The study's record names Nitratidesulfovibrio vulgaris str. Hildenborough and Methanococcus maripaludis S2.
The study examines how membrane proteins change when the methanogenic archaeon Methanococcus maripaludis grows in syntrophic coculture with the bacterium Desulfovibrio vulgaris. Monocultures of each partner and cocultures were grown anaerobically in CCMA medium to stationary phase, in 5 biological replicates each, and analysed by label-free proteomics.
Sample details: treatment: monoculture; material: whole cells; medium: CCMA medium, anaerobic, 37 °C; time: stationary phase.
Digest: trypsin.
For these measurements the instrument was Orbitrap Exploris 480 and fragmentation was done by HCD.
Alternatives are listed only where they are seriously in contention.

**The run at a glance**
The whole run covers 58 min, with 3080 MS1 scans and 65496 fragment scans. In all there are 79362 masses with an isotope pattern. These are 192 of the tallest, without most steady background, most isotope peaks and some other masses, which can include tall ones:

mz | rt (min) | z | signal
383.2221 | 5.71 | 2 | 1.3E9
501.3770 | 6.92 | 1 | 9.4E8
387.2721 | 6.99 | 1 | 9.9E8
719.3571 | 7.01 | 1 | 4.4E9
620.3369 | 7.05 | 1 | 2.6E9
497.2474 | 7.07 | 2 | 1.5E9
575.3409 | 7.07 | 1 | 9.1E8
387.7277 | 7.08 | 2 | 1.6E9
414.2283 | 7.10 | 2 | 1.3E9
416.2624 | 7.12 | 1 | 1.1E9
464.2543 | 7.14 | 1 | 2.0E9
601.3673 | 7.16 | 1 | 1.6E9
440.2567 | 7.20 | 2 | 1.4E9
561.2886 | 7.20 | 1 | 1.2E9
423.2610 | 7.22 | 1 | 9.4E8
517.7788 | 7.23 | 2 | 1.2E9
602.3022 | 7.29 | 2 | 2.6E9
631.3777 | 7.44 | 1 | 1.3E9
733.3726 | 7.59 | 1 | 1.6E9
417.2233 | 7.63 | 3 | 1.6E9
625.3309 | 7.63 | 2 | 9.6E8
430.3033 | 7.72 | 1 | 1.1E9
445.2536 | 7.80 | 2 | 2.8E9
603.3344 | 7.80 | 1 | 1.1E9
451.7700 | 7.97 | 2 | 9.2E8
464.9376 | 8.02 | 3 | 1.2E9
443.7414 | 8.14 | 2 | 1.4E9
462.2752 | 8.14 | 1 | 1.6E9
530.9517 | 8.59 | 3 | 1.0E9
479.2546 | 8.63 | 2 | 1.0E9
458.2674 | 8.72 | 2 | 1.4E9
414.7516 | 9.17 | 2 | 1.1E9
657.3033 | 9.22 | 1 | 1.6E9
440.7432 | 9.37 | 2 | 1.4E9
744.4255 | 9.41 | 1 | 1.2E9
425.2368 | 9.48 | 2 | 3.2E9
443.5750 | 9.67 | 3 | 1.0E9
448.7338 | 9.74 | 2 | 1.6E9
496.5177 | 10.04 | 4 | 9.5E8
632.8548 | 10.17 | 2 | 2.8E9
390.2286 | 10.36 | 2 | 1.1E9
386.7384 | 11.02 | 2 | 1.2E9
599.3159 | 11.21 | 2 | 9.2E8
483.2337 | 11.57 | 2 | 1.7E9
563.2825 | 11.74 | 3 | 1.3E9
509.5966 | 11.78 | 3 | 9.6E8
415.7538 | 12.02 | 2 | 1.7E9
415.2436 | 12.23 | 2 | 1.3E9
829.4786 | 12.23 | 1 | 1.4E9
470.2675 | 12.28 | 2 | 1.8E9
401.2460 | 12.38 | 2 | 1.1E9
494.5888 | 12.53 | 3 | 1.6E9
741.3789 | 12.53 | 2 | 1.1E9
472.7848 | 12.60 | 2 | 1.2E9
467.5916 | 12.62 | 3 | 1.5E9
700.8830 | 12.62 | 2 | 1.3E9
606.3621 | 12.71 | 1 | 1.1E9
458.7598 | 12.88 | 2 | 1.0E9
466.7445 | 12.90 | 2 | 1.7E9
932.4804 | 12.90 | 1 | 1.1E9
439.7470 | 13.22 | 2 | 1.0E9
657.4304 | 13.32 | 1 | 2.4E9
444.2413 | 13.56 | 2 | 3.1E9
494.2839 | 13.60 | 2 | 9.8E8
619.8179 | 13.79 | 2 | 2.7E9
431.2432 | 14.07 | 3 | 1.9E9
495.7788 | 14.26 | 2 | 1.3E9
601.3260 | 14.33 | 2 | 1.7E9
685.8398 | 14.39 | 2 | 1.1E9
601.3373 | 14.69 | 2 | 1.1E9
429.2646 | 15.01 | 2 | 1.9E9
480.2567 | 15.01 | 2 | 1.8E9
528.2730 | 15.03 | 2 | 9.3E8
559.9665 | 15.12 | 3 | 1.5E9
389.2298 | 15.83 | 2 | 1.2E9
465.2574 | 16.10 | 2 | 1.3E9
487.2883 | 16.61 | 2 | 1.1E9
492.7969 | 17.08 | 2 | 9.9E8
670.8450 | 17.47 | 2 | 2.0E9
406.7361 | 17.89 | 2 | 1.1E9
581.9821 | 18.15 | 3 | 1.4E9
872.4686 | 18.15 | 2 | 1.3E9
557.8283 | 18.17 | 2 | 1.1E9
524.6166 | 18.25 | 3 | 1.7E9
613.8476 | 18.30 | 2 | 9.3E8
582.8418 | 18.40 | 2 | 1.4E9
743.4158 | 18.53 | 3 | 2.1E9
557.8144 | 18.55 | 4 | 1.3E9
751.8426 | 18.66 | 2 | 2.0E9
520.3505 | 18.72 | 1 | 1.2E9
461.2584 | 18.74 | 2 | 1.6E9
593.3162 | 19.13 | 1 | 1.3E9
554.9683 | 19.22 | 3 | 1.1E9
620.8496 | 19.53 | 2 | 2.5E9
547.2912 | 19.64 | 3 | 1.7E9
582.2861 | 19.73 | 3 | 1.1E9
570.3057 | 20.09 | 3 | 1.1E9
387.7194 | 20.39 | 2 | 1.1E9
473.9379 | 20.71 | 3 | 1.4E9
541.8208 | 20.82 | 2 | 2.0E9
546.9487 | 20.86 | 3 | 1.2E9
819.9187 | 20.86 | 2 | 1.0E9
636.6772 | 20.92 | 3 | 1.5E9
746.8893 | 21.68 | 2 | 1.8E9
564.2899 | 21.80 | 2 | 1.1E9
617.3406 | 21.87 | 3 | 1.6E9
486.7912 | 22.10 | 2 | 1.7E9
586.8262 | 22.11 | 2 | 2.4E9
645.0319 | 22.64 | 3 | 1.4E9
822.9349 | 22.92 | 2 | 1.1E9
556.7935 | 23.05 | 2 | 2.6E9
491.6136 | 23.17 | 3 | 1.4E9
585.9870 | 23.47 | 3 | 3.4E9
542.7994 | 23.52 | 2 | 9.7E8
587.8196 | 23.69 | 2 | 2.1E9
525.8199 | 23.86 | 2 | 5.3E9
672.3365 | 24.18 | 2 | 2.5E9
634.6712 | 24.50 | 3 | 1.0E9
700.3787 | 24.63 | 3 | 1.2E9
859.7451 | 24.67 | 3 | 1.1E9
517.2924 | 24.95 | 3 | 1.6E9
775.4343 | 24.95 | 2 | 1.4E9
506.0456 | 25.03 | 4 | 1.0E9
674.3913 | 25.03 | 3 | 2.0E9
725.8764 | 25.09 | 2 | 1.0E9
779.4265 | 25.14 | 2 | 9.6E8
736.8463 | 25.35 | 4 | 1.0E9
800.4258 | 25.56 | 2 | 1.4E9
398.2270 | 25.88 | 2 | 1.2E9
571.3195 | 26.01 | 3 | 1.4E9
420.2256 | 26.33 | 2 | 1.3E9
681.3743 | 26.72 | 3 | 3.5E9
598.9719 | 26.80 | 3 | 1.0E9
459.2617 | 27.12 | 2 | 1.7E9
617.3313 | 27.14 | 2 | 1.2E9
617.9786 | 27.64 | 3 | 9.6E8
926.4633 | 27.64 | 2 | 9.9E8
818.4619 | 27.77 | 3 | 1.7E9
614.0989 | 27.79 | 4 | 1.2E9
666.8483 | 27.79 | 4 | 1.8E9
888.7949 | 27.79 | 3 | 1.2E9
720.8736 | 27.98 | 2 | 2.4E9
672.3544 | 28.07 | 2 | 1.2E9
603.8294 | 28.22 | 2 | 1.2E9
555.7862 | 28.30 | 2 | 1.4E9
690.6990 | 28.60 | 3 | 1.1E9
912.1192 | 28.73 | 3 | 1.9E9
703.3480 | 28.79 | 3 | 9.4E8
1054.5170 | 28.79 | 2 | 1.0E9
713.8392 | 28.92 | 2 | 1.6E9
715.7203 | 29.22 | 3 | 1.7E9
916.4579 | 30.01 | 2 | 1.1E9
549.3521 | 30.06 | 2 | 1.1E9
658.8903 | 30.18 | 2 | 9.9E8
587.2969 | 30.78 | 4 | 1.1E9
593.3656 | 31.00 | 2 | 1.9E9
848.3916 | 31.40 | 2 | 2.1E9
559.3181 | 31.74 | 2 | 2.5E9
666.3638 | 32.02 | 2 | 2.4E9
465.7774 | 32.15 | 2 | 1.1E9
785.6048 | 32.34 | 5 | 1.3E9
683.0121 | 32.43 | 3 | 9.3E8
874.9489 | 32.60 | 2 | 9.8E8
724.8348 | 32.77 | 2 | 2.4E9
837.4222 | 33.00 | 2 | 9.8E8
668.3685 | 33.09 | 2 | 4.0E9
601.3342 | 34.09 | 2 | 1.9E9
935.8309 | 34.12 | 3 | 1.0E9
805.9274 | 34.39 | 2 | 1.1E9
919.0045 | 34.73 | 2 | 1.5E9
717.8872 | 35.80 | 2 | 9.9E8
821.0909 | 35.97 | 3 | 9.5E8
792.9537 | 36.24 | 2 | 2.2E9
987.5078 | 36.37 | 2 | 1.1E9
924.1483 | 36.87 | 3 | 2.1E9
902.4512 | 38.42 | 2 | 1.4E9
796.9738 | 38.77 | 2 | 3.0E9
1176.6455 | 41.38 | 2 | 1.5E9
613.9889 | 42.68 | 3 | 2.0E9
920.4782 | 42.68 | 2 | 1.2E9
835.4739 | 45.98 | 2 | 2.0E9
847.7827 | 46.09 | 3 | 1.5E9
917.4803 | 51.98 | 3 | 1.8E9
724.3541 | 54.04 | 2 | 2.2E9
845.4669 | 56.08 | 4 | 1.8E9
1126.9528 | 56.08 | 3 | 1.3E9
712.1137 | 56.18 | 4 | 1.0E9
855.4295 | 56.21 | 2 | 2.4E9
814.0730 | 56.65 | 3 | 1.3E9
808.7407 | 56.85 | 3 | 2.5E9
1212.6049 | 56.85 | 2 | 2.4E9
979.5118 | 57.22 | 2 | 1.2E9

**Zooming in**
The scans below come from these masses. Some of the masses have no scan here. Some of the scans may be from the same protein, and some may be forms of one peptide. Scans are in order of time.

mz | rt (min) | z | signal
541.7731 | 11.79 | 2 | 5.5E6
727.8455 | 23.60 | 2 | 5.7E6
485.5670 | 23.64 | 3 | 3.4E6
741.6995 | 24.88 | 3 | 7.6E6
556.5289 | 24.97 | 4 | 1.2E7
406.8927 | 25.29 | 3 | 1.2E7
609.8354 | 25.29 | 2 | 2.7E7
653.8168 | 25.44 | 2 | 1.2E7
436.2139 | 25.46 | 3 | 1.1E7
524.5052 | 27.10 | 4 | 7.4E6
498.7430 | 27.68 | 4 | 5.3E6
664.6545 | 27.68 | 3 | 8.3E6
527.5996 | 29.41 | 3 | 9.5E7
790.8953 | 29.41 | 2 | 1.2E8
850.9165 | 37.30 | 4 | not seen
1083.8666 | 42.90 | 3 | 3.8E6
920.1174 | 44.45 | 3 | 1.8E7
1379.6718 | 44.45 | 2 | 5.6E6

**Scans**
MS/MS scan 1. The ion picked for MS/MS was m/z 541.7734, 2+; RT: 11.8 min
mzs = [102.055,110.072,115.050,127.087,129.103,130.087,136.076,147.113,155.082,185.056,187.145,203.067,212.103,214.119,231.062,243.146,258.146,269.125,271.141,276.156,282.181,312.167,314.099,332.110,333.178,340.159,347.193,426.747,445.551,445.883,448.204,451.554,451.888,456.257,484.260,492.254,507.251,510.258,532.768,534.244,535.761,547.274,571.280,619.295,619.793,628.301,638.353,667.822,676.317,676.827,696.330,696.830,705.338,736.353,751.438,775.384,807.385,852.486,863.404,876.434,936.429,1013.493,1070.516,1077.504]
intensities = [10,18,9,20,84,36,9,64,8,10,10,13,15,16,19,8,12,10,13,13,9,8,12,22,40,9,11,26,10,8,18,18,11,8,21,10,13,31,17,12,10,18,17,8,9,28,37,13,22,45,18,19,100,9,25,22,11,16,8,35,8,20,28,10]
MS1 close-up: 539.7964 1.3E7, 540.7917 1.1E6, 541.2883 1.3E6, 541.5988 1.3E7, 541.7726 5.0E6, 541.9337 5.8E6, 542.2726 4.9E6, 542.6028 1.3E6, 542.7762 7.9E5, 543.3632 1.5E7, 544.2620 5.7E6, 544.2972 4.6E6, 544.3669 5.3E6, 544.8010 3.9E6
Marked peaks: y1 +K 147.11; y2 +E 276.16; y3 +A 347.19; y4 +Y 510.26; y5 +K 638.35; y6 +L 751.44; y7 +T 852.49; y7++ 426.75; y8++ +D 484.26; b2 +DD 231.06; b3 +T 332.11; b6 +LKY 736.35; b7 +A 807.39; b8 +E 936.43; y1-H2O 129.10; y1-NH3 130.09; y2-H2O 258.15; b3-H2O 314.10; a2 203.07; p-H2O++ 532.77; imm E 102.06; imm Y 136.08
Sequence: DDTLKYAEK 99%
Likely co-fragmented peptide: GGVGPNAGHTVEVDGEK [z=3] - b2 115.05; b3 214.12; b4 271.14; y3 333.18; y4 448.20; y5 547.27; y6 676.32; y7 775.38; y8 876.43; y9 1013.49; y10 1070.52

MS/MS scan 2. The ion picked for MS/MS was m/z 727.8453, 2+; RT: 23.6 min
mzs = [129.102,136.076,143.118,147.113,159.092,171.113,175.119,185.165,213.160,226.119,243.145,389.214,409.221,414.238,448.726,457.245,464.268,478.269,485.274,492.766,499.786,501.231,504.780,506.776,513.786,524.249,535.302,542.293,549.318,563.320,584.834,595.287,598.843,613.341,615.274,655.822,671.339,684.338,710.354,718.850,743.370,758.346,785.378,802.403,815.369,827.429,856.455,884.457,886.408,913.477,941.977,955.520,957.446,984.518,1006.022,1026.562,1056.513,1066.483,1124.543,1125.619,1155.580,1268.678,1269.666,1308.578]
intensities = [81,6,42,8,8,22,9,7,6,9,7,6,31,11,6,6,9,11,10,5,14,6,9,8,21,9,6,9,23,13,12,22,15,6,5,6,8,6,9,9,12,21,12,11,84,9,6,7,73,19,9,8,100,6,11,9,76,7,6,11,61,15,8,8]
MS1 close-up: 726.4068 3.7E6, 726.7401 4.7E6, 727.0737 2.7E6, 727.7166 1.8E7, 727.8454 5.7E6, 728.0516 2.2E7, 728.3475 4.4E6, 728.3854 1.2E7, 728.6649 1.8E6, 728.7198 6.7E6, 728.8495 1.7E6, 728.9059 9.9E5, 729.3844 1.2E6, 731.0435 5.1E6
Marked peaks: y1 +K 147.11; y5 389.21; y10 1124.54; y11++ +W 655.82; y12++ +G 684.34; b8 1066.48; b12 1308.58; y1-H2O 129.10; y6-NH3 501.23; p-H2O++ 718.85; imm Y 136.08; imm W 159.09
Sequence: SGWTYRWEGGGAK 90%
Likely co-fragmented peptide: AVKDAGENKIVVAAGYADAYR [z=3] - b2 171.11; y1 175.12; y3 409.22; b4 414.24; b5 485.27; y4 524.25; b6 542.29; y5 595.29; b7 671.34; y6 758.35; b8 785.38; y7 815.37; y8 886.41; b9 913.48; y9 957.45; b10 1026.56; y10 1056.51; y11 1155.58

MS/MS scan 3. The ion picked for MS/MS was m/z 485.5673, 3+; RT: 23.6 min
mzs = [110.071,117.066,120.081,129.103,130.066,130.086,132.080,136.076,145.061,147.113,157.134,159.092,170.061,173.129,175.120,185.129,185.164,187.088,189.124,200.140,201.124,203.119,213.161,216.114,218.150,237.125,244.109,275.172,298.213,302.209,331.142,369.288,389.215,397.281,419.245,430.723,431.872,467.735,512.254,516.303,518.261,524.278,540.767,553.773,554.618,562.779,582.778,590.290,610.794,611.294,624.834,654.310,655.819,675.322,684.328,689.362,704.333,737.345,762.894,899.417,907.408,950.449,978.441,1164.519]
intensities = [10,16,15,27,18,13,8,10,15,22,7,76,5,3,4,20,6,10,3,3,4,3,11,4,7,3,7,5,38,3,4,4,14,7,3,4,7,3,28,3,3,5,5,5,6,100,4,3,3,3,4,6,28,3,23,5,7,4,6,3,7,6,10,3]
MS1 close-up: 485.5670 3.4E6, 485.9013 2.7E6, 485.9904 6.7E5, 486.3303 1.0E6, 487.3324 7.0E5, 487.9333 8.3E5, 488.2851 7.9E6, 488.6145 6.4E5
Same neutral mass as scan 2, at another charge and at about the same time. Recurring here: that scan's y1, y5, y11++ and y12++.
Marked peaks: y1 +K 147.11; y2 +A 218.15; y3 +G 275.17; y5 +GG 389.22; y6 +E 518.26; y7 +W 704.33; y8++ +R 430.72; y9++ +Y 512.25; y10++ +T 562.78; y11++ +W 655.82; y12++ +G 684.33; b2 +SG 145.06; b3 +W 331.14; y1-H2O 129.10; y1-NH3 130.09; y2-H2O 200.14; y2-NH3 201.12; y10-H2O++ 553.77; y12-H2O++ 675.32; a2 117.07; internal GW-CO 216.11; internal GW 244.11; imm Y 136.08; imm W 159.09
Sequence: SGWTYRWEGGGAK 99%

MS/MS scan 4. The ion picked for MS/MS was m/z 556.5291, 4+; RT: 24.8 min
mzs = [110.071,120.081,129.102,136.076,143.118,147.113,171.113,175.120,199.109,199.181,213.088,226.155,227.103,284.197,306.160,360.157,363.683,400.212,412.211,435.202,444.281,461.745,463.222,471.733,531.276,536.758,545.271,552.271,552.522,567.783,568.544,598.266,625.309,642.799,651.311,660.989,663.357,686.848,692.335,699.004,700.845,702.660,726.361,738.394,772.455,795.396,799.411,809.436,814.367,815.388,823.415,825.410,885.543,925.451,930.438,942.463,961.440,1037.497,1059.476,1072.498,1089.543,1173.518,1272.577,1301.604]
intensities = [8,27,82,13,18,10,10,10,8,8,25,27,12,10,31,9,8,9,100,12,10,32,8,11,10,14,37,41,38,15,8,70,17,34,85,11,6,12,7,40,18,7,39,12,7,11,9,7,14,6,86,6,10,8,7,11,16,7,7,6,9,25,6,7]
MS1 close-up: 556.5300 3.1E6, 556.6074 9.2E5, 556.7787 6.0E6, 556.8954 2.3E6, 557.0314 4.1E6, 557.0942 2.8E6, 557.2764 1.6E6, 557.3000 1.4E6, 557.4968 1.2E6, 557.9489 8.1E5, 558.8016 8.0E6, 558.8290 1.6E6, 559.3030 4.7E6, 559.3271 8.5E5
Marked peaks: y1 +R 175.12; y2 +M 306.16; y3 +E 435.20; y4 +Y 598.27; y5 +K 726.36; y5++ 363.68; y6 +P 823.42; y6++ 412.21; y7++ +V 461.75; y9++ +PD 567.78; y16+++ 660.99; y17+++ +N 699.00; b8 942.46; b8++ 471.73; b9 +F 1089.54; b9++ 545.27; b11 +PD 1301.60; b11++ 651.31; b12++ +V 700.85; b5-H2O 625.31; b8-NH3++ 463.22; b9-NH3 1072.50; b9-NH3++ 536.76; b11-NH3++ 642.80; b12-NH3++ 692.34; p-NH3++++ 552.27; internal GI-CO 143.12; internal GI 171.11; internal PD 213.09; internal PK 226.16; internal FPD 360.16; imm F 120.08; imm Y 136.08; p-NH3++++ isotope 552.52
Sequence: KNEDRGIEFPDVPKYEMR 99%

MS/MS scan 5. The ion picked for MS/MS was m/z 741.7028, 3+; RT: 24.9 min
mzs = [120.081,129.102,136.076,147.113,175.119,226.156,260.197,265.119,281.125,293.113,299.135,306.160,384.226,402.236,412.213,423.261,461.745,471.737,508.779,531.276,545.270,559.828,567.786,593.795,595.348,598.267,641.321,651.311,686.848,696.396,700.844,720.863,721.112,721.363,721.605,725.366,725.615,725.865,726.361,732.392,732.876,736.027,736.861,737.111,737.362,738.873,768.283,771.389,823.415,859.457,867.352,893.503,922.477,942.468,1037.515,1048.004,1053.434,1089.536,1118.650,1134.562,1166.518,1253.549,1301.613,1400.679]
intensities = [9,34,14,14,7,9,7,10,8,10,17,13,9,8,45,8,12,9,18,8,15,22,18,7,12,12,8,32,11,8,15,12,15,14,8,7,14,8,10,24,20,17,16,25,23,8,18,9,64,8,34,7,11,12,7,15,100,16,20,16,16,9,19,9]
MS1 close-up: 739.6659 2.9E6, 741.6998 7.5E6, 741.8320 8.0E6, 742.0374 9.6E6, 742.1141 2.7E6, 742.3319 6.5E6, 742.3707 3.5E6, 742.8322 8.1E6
The same neutral mass as scan 4, at another charge and at about the same time. Recurring here: scan 4's y1, y2, y4, y5, y6, y6++, y7++ and y9++.
Marked peaks: y1 +R 175.12; y2 +M 306.16; y4 +YE 598.27; y5 +K 726.36; y6 +P 823.42; y6++ 412.21; y7 +V 922.48; y7++ 461.75; y8 +D 1037.52; y9 +P 1134.56; y9++ 567.79; y10++ +F 641.32; y17++ 1048.00; b8 942.47; b8++ 471.74; b9 +F 1089.54; b9++ 545.27; b10++ +P 593.80; b11 +D 1301.61; b11++ 651.31; b12 +V 1400.68; b12++ 700.84; p-NH3+++ 736.03; imm F 120.08; imm Y 136.08
Sequence: KNEDRGIEFPDVPKYEMR 99%

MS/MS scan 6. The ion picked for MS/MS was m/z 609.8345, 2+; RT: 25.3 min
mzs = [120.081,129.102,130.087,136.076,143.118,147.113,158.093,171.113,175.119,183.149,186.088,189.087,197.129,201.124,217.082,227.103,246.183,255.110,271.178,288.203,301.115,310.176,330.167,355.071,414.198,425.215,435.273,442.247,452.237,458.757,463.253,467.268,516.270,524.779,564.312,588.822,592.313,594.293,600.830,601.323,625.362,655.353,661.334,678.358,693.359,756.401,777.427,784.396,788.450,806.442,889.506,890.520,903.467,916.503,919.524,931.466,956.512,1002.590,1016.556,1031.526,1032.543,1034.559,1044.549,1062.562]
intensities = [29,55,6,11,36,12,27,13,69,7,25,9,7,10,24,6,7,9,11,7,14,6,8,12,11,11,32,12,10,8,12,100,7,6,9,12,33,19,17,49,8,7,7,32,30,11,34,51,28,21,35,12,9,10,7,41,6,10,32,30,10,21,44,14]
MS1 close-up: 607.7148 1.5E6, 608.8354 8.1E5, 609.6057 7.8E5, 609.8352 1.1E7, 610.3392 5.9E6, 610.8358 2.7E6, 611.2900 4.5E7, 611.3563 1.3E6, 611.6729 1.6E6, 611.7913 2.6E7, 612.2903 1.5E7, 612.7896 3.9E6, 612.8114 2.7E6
Marked peaks: y1 +R 175.12; y2 +L 288.20; y3 +F 435.27; y4 +E 564.31; y5 +N 678.36; y6 +V 777.43; y7++ +R 467.27; y8++ +D 524.78; b2 +GL 171.11; b6 655.35; b7 +E 784.40; b8 +F 931.47; b9 +L 1044.55; y1-NH3 158.09; y2-NH3 271.18; y5-NH3 661.33; y7-NH3 916.50; y7-NH3++ 458.76; y8-NH3 1031.53; y8-NH3++ 516.27; b4-NH3 425.22; a2 143.12; a7 756.40; a8 903.47; a9 1016.56; p-H2O++ 600.83; p-NH3++ 601.32; imm F 120.08
Sequence: GLDRVNEFLR 99%
Likely co-fragmented peptide: NADLIVMGTTGK [z=2] - y1 147.11; b2 186.09; b3 301.12; b4 414.20; y5 463.25; y6 594.29; y7 693.36; y8 806.44; y9 919.52; y10 1034.56

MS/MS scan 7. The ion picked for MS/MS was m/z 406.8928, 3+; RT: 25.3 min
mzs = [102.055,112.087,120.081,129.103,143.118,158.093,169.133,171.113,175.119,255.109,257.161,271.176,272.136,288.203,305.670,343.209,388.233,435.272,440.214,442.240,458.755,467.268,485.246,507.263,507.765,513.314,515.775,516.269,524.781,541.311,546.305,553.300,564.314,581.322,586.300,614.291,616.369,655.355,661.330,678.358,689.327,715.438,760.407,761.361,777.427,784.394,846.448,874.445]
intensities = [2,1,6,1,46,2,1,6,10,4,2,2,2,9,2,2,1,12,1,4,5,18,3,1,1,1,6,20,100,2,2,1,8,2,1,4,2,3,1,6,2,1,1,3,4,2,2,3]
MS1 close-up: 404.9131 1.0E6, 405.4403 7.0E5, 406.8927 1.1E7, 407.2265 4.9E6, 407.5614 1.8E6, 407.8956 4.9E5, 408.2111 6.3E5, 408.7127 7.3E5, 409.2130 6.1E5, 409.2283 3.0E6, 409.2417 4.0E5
Same neutral mass as scan 6, in a different charge state and at about the same time. The peaks in common include that scan's y1, y2, y3, y4, y5, y6, y7++ and y8++.
Marked peaks: y1 +R 175.12; y2 +L 288.20; y3 +F 435.27; y4 +E 564.31; y5 +N 678.36; y6 +V 777.43; y7++ +R 467.27; y8++ +D 524.78; y9++ +L 581.32; b2 +GL 171.11; b4 +DR 442.24; b5 +V 541.31; b6 +N 655.36; b7 +E 784.39; y1-NH3 158.09; y2-NH3 271.18; y4-H2O 546.31; y5-NH3 661.33; y6-NH3 760.41; y7-NH3++ 458.76; y8-H2O++ 515.78; y8-NH3++ 516.27; a2 143.12; a5 513.31; internal DR 272.14; internal DRVN 485.25; imm E 102.06; imm R-NH3 112.09; imm F 120.08
Sequence: GLDRVNEFLR 99%

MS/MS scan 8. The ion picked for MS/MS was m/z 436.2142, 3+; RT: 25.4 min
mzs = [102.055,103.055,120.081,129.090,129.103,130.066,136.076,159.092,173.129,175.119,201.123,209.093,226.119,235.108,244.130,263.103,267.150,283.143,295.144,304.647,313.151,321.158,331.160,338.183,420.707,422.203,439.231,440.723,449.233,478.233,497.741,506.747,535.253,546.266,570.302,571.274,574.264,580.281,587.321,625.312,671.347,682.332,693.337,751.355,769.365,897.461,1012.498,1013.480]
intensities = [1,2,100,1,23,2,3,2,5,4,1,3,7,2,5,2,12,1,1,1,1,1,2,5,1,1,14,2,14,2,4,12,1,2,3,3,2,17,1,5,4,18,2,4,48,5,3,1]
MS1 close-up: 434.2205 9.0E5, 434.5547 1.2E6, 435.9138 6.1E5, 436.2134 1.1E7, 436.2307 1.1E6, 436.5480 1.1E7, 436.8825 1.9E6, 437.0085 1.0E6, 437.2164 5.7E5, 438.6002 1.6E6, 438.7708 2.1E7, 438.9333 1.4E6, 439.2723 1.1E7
Marked peaks: y1 +R 175.12; y2 +Y 338.18; y3 +T 439.23; y4 +W 625.31; y6 +SG 769.37; y7 +K 897.46; y7++ 449.23; y8++ +D 506.75; y9++ +F 580.28; b2 +FF 295.14; b5++ +DKS 313.15; y2-NH3 321.16; y3-NH3 422.20; y4-NH3++ 304.65; y6-H2O 751.36; y7-NH3++ 440.72; y8-H2O++ 497.74; y9-H2O++ 571.27; a2 267.15; internal FD-CO 235.11; internal DK 244.13; internal FD 263.10; internal DKS 331.16; internal FDKS 478.23; imm F 120.08; imm Y 136.08; imm W 159.09
Sequence: FFDKSGWTYR 99%

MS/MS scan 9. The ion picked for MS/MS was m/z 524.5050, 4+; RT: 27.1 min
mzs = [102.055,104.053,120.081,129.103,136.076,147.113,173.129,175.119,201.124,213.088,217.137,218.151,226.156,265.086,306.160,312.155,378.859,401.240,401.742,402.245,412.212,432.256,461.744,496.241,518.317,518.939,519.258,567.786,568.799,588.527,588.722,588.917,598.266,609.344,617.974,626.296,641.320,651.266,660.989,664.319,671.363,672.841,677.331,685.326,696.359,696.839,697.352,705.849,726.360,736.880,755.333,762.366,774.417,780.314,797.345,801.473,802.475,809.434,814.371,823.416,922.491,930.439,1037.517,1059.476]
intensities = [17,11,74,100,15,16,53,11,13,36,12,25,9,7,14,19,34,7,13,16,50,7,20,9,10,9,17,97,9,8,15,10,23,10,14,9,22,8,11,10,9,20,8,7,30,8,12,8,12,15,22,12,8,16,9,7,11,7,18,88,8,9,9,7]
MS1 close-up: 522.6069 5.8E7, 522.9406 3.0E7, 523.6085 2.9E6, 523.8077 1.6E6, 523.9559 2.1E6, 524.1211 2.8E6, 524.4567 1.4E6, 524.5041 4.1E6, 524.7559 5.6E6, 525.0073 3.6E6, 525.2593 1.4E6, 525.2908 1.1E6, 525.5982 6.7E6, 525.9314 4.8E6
Compared with scan 5, this peptide measures about 128.10 Da lighter. The peaks in common include scan 5's y5, y6, y6++, y7, y7++, y8, y9++ and y10++. Shifted by that mass: that scan's b8 to 814.37 (b7 here).
Marked peaks: y1 +R 175.12; y2 +M 306.16; y4 +YE 598.27; y5 +K 726.36; y6 +P 823.42; y6++ 412.21; y7 +V 922.49; y7++ 461.74; y8 +D 1037.52; y8++ 519.26; y9++ +P 567.79; y9+++ 378.86; y10++ +F 641.32; y15+++ 617.97; y16+++ +E 660.99; b6 685.33; b7 +E 814.37; y11-H2O++ 696.84; b7-NH3 797.35; internal PD 213.09; internal PK 226.16; internal PDV 312.16; imm E 102.06; imm M 104.05; imm F 120.08; imm Y 136.08
Sequence: NEDRGIEFPDVPKYEMR 99%

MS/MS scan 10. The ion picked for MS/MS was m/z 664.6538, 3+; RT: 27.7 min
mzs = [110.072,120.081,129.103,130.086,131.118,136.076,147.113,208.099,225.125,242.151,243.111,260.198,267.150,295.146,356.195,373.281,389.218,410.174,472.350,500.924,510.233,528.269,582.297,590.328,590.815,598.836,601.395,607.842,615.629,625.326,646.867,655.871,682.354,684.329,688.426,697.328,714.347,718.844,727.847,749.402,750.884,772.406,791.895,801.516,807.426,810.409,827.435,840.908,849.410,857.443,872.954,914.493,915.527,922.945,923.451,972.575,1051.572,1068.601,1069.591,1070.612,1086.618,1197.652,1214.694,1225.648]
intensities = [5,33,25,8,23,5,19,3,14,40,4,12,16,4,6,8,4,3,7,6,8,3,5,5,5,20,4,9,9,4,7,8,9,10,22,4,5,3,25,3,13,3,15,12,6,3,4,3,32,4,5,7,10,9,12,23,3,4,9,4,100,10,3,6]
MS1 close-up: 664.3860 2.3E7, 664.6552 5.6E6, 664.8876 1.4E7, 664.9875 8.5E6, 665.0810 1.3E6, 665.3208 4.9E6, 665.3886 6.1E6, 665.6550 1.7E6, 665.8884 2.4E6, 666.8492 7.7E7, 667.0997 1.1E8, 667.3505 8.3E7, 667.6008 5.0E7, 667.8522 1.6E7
Against scan 3, the neutral mass is about 537.26 Da heavier. Recurring here: that scan's y1, y5 and y12++.
Marked peaks: y1 +K 147.11; y5 389.22; y12++ 684.33; y13++ +S 727.85; y14++ +K 791.90; y14+++ 528.27; y15++ +D 849.41; y16++ +F 922.95; y16+++ 615.63; b2 +FF 295.15; b3 +D 410.17; y1-H2O 129.10; y1-NH3 130.09; y13-H2O++ 718.84; y15-NH3++ 840.91; a2 267.15; internal GGGA 243.11; imm F 120.08; imm Y 136.08; y16++ isotope 923.45
Sequence: FFDKSGWTYRWEGGGAK 90%

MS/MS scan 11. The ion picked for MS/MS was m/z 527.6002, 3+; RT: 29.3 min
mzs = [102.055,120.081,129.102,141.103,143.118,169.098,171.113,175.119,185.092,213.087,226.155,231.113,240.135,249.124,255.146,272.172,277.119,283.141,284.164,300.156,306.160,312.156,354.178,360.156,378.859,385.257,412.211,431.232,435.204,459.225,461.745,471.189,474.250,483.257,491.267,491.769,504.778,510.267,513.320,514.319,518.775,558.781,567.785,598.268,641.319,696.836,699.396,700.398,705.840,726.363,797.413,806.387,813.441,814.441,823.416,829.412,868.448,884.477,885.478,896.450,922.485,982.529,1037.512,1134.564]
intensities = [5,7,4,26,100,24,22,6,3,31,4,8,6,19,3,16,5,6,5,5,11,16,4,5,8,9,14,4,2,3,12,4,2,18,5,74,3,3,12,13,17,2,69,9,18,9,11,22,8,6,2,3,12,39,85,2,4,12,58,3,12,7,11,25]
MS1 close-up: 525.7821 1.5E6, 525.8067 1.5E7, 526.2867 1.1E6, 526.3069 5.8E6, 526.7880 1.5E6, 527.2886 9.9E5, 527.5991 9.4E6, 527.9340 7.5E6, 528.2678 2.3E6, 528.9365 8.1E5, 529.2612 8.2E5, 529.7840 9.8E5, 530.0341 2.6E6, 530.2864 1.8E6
Against scan 9, the neutral mass is about 514.21 Da lighter. The peaks in common include that scan's y5, y6, y6++, y7, y7++, y8, y9++ and y10++. Moved by the same mass: that scan's b6 to 171.11 (b2 here), b7 to 300.16 (b3 here).
Marked peaks: y1 +R 175.12; y2 +M 306.16; y3 +E 435.20; y4 +Y 598.27; y5 +K 726.36; y6 +P 823.42; y6++ 412.21; y7 +V 922.49; y7++ 461.75; y8 +D 1037.51; y9 +P 1134.56; y9++ 567.79; y10++ +F 641.32; y11++ +E 705.84; b2 +GI 171.11; b3 +E 300.16; y6-NH3 806.39; y9-H2O++ 558.78; y11-H2O++ 696.84; b9-H2O++ 483.26; a2 143.12; internal PD-CO 185.09; internal PD 213.09; internal PK 226.16; internal EF-CO 249.12; internal EF 277.12; internal PDV 312.16; internal FPD 360.16; internal FPDV 459.23; imm E 102.06; imm F 120.08
Sequence: GIEFPDVPKYEMR 99%

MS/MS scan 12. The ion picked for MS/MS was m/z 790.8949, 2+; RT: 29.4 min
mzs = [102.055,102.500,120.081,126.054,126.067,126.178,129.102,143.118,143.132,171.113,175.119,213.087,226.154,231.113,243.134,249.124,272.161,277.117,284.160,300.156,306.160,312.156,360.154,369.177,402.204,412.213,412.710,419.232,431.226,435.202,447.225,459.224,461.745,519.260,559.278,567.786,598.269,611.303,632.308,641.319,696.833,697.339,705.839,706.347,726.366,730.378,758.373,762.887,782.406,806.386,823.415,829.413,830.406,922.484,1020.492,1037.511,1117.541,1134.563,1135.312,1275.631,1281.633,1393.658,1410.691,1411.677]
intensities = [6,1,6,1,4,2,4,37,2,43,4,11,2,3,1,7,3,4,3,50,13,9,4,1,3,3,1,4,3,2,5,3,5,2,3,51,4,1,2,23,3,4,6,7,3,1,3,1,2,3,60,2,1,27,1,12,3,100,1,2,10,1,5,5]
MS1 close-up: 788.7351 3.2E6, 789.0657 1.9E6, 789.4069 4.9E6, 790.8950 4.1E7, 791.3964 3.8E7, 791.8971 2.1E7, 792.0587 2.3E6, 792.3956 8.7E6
The same neutral mass as scan 11, at another charge and at about the same time. Recurring here: that scan's y6++, y7, y7++, y8, y9, y9++, y10++ and y11++.
Marked peaks: y1 +R 175.12; y2 +M 306.16; y3 +E 435.20; y4 +Y 598.27; y5 +K 726.37; y6 +P 823.42; y6++ 412.21; y7 +V 922.48; y7++ 461.75; y8 +D 1037.51; y8++ 519.26; y9 +P 1134.56; y9++ 567.79; y10 +F 1281.63; y10++ 641.32; y11++ +E 705.84; b2 +GI 171.11; b3 +E 300.16; b4 +F 447.23; b7 +PDV 758.37; b11 1275.63; y6-NH3 806.39; y8-NH3 1020.49; y9-NH3 1117.54; y9-NH3++ 559.28; y11-NH3 1393.66; y11-H2O++ 696.83; a2 143.12; a3 272.16; a4 419.23; a7 730.38; internal PD 213.09; internal PK 226.15; internal IE 243.13; internal EF-CO 249.12; internal EF 277.12; internal PDV 312.16; internal FPD 360.15; internal FPDV 459.22; imm E 102.06; imm F 120.08; y11-H2O++ isotope 697.34; y11++ isotope 706.35
Sequence: GIEFPDVPKYEMR 99%

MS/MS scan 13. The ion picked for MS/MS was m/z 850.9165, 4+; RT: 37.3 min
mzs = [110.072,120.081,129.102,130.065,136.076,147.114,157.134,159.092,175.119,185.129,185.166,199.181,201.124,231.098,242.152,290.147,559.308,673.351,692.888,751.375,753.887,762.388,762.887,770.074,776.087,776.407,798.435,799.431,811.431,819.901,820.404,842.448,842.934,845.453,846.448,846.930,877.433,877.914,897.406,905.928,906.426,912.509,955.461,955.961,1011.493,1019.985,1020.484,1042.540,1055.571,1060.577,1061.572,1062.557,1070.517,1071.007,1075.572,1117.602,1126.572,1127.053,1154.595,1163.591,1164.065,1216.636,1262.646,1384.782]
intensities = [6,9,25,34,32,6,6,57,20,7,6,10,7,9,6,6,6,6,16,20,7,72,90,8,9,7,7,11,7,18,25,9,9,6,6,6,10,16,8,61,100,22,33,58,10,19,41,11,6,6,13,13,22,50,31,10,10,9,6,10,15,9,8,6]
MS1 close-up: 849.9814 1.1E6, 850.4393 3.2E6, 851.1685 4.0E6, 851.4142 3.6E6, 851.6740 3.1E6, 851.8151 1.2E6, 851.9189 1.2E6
Marked peaks: y1 +R 175.12; y2 +D 290.15; y12++ 762.39; y13++ +D 819.90; y15++ +GD 905.93; y16++ +V 955.46; y17++ +E 1019.99; b2 +LA 185.13; b8 912.51; b9 +Y 1075.57; y15-NH3++ 897.41; a2 157.13; imm F 120.08; imm Y 136.08; imm W 159.09; y12++ isotope 762.89; y13++ isotope 820.40; y15++ isotope 906.43; y16++ isotope 955.96; y17++ isotope 1020.48
Sequence: LAEKLDLEYWTEVGDDPFYLEGRKNEDR 90%

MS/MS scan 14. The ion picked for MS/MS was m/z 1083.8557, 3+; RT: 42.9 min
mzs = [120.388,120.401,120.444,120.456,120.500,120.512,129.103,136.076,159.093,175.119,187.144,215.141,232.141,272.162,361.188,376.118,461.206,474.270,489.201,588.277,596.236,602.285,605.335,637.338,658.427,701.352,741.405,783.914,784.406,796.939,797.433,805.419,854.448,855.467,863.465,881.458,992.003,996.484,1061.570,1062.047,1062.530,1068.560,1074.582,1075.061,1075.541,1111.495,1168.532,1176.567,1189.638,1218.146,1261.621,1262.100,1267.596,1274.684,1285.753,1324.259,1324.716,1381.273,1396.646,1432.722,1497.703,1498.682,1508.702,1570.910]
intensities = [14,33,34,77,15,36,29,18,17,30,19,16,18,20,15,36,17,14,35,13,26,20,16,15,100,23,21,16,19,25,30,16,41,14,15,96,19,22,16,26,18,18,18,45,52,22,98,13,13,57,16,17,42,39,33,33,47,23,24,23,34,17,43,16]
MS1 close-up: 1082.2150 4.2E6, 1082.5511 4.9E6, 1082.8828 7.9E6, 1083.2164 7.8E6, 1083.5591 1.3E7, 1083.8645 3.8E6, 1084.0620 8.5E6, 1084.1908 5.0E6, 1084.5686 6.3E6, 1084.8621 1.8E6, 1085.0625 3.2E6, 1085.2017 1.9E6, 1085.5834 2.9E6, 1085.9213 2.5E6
Marked peaks: y1 +R 175.12; y2 +G 232.14; y3 +E 361.19; y4 +L 474.27; y5 +Y 637.34; y6 +F 784.41; y7 +P 881.46; y8 +D 996.48; y9 +D 1111.50; y10 +G 1168.53; y11 +V 1267.60; y12 +E 1396.65; y13 +T 1497.70; b5 605.34; b7 +AE 805.42; b11 1274.68; b13++ +EY 783.91; b16++ +WTE 992.00; b20-NH3++ 1176.57; imm Y 136.08; imm W 159.09
Sequence: YAEKLAEKLDLEYWTEVGDDPFYLEGR 90%

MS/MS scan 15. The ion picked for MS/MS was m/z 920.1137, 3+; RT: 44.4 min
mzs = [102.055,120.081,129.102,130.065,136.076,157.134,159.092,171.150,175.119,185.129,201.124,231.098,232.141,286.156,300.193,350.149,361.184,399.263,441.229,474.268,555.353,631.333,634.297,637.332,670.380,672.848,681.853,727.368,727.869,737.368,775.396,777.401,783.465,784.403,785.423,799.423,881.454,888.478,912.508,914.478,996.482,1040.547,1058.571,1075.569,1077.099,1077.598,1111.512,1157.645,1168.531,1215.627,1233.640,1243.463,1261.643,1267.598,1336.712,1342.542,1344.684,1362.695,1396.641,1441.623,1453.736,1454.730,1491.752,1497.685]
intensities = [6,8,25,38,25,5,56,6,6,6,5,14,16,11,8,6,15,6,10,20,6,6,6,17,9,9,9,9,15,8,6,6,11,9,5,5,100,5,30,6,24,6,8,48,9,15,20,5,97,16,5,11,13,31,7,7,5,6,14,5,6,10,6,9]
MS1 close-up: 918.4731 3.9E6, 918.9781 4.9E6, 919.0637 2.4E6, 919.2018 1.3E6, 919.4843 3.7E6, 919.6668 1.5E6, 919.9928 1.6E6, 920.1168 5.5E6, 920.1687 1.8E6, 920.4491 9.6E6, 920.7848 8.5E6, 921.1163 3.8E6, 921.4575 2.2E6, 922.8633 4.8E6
Against scan 14, this peptide measures about 491.23 Da lighter. Shared peaks include that scan's y6, y7, y8, y9, y10, y11, y12 and y13. Moved by the same mass: scan 14's b11 to 783.47 (b7 here).
Marked peaks: y1 +R 175.12; y2 +G 232.14; y3 +E 361.18; y4 +L 474.27; y5 +Y 637.33; y6 +F 784.40; y7 +P 881.45; y7++ 441.23; y8 +D 996.48; y9 +D 1111.51; y10 +G 1168.53; y11 +V 1267.60; y11++ 634.30; y12 +E 1396.64; y13 +T 1497.69; b2 +LA 185.13; b5 +EKL 555.35; b6 +D 670.38; b7 +L 783.47; b8 +E 912.51; b9 +Y 1075.57; b10 +W 1261.64; b10++ 631.33; b11 +T 1362.70; b11++ 681.85; b12 +E 1491.75; b11-H2O 1344.68; b11-H2O++ 672.85; b12-H2O++ 737.37; a2 157.13; internal TE 231.10; internal YW 350.15; imm E 102.06; imm F 120.08; imm Y 136.08; imm W 159.09
Sequence: LAEKLDLEYWTEVGDDPFYLEGR 99%

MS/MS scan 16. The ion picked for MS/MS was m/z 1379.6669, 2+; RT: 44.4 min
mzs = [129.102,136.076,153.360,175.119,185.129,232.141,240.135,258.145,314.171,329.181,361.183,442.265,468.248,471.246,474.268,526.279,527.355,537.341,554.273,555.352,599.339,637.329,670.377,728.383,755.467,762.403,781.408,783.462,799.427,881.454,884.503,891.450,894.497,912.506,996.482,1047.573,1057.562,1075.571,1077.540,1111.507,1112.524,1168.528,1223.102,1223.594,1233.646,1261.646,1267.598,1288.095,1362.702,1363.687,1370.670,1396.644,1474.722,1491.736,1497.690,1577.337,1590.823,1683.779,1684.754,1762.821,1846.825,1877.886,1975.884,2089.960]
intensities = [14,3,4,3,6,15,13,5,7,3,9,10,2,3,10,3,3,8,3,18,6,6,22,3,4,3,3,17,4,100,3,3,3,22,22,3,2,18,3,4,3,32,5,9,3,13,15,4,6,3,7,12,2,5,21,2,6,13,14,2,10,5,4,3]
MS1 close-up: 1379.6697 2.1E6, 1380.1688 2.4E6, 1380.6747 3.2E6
Same neutral mass as scan 15, at another charge and at about the same time. Shared peaks include that scan's y5, y7, y8, y9, y10, y11, y12 and y13.
Marked peaks: y1 +R 175.12; y2 +G 232.14; y3 +E 361.18; y4 +L 474.27; y5 +Y 637.33; y7 +PF 881.45; y8 +D 996.48; y9 +D 1111.51; y10 +G 1168.53; y11 +V 1267.60; y12 +E 1396.64; y13 +T 1497.69; y14 +W 1683.78; y15 +Y 1846.83; y16 +E 1975.88; y20++ 1223.10; b2 +LA 185.13; b3 +E 314.17; b4 +K 442.27; b5 +L 555.35; b6 +D 670.38; b7 +L 783.46; b8 +E 912.51; b9 +Y 1075.57; b10 +W 1261.65; b11 +T 1362.70; b12 +E 1491.74; b13 +V 1590.82; b16 +GDD 1877.89; b5-H2O 537.34; b8-H2O 894.50; b9-H2O 1057.56; b12-NH3 1474.72; a5 527.36; a7 755.47; a9 1047.57; a10 1233.65; p-H2O++ 1370.67; internal EK-H2O 240.14; internal EK 258.15; internal AEK 329.18; internal LDLE 471.25; imm Y 136.08; y20++ isotope 1223.59
Sequence: LAEKLDLEYWTEVGDDPFYLEGR 99%

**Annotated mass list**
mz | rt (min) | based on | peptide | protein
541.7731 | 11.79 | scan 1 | DDTLKYAEK | serS
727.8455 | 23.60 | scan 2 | SGWTYRWEGGGAK | serS
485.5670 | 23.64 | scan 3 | SGWTYRWEGGGAK | serS
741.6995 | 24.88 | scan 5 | KNEDRGIEFPDVPKYEMR | serS
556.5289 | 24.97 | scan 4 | KNEDRGIEFPDVPKYEMR | serS
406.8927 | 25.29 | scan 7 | GLDRVNEFLR | serS
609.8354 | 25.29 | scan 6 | GLDRVNEFLR | serS
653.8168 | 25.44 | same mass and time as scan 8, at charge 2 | FFDKSGWTYR | serS
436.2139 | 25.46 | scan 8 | FFDKSGWTYR | serS
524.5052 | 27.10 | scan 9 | NEDRGIEFPDVPKYEMR | serS
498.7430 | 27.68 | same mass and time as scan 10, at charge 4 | FFDKSGWTYRWEGGGAK | serS
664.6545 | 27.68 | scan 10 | FFDKSGWTYRWEGGGAK | serS
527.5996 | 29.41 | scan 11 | GIEFPDVPKYEMR | serS
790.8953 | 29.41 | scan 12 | GIEFPDVPKYEMR | serS
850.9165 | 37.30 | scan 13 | LAEKLDLEYWTEVGDDPFYLEGRKNEDR | serS
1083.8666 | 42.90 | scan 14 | YAEKLAEKLDLEYWTEVGDDPFYLEGR | serS
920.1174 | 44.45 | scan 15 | LAEKLDLEYWTEVGDDPFYLEGR | serS
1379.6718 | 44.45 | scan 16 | LAEKLDLEYWTEVGDDPFYLEGR | serS

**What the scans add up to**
- Scans 1, 2, 3, 4, 5, 6, 7, 8, 9, 10, 11, 12, 13, 14, 15 and 16: 11 peptides of Type-2 serine--tRNA ligase (serS, O30520). These scans cover residues 335-361 and 378-427 of its 514 residues.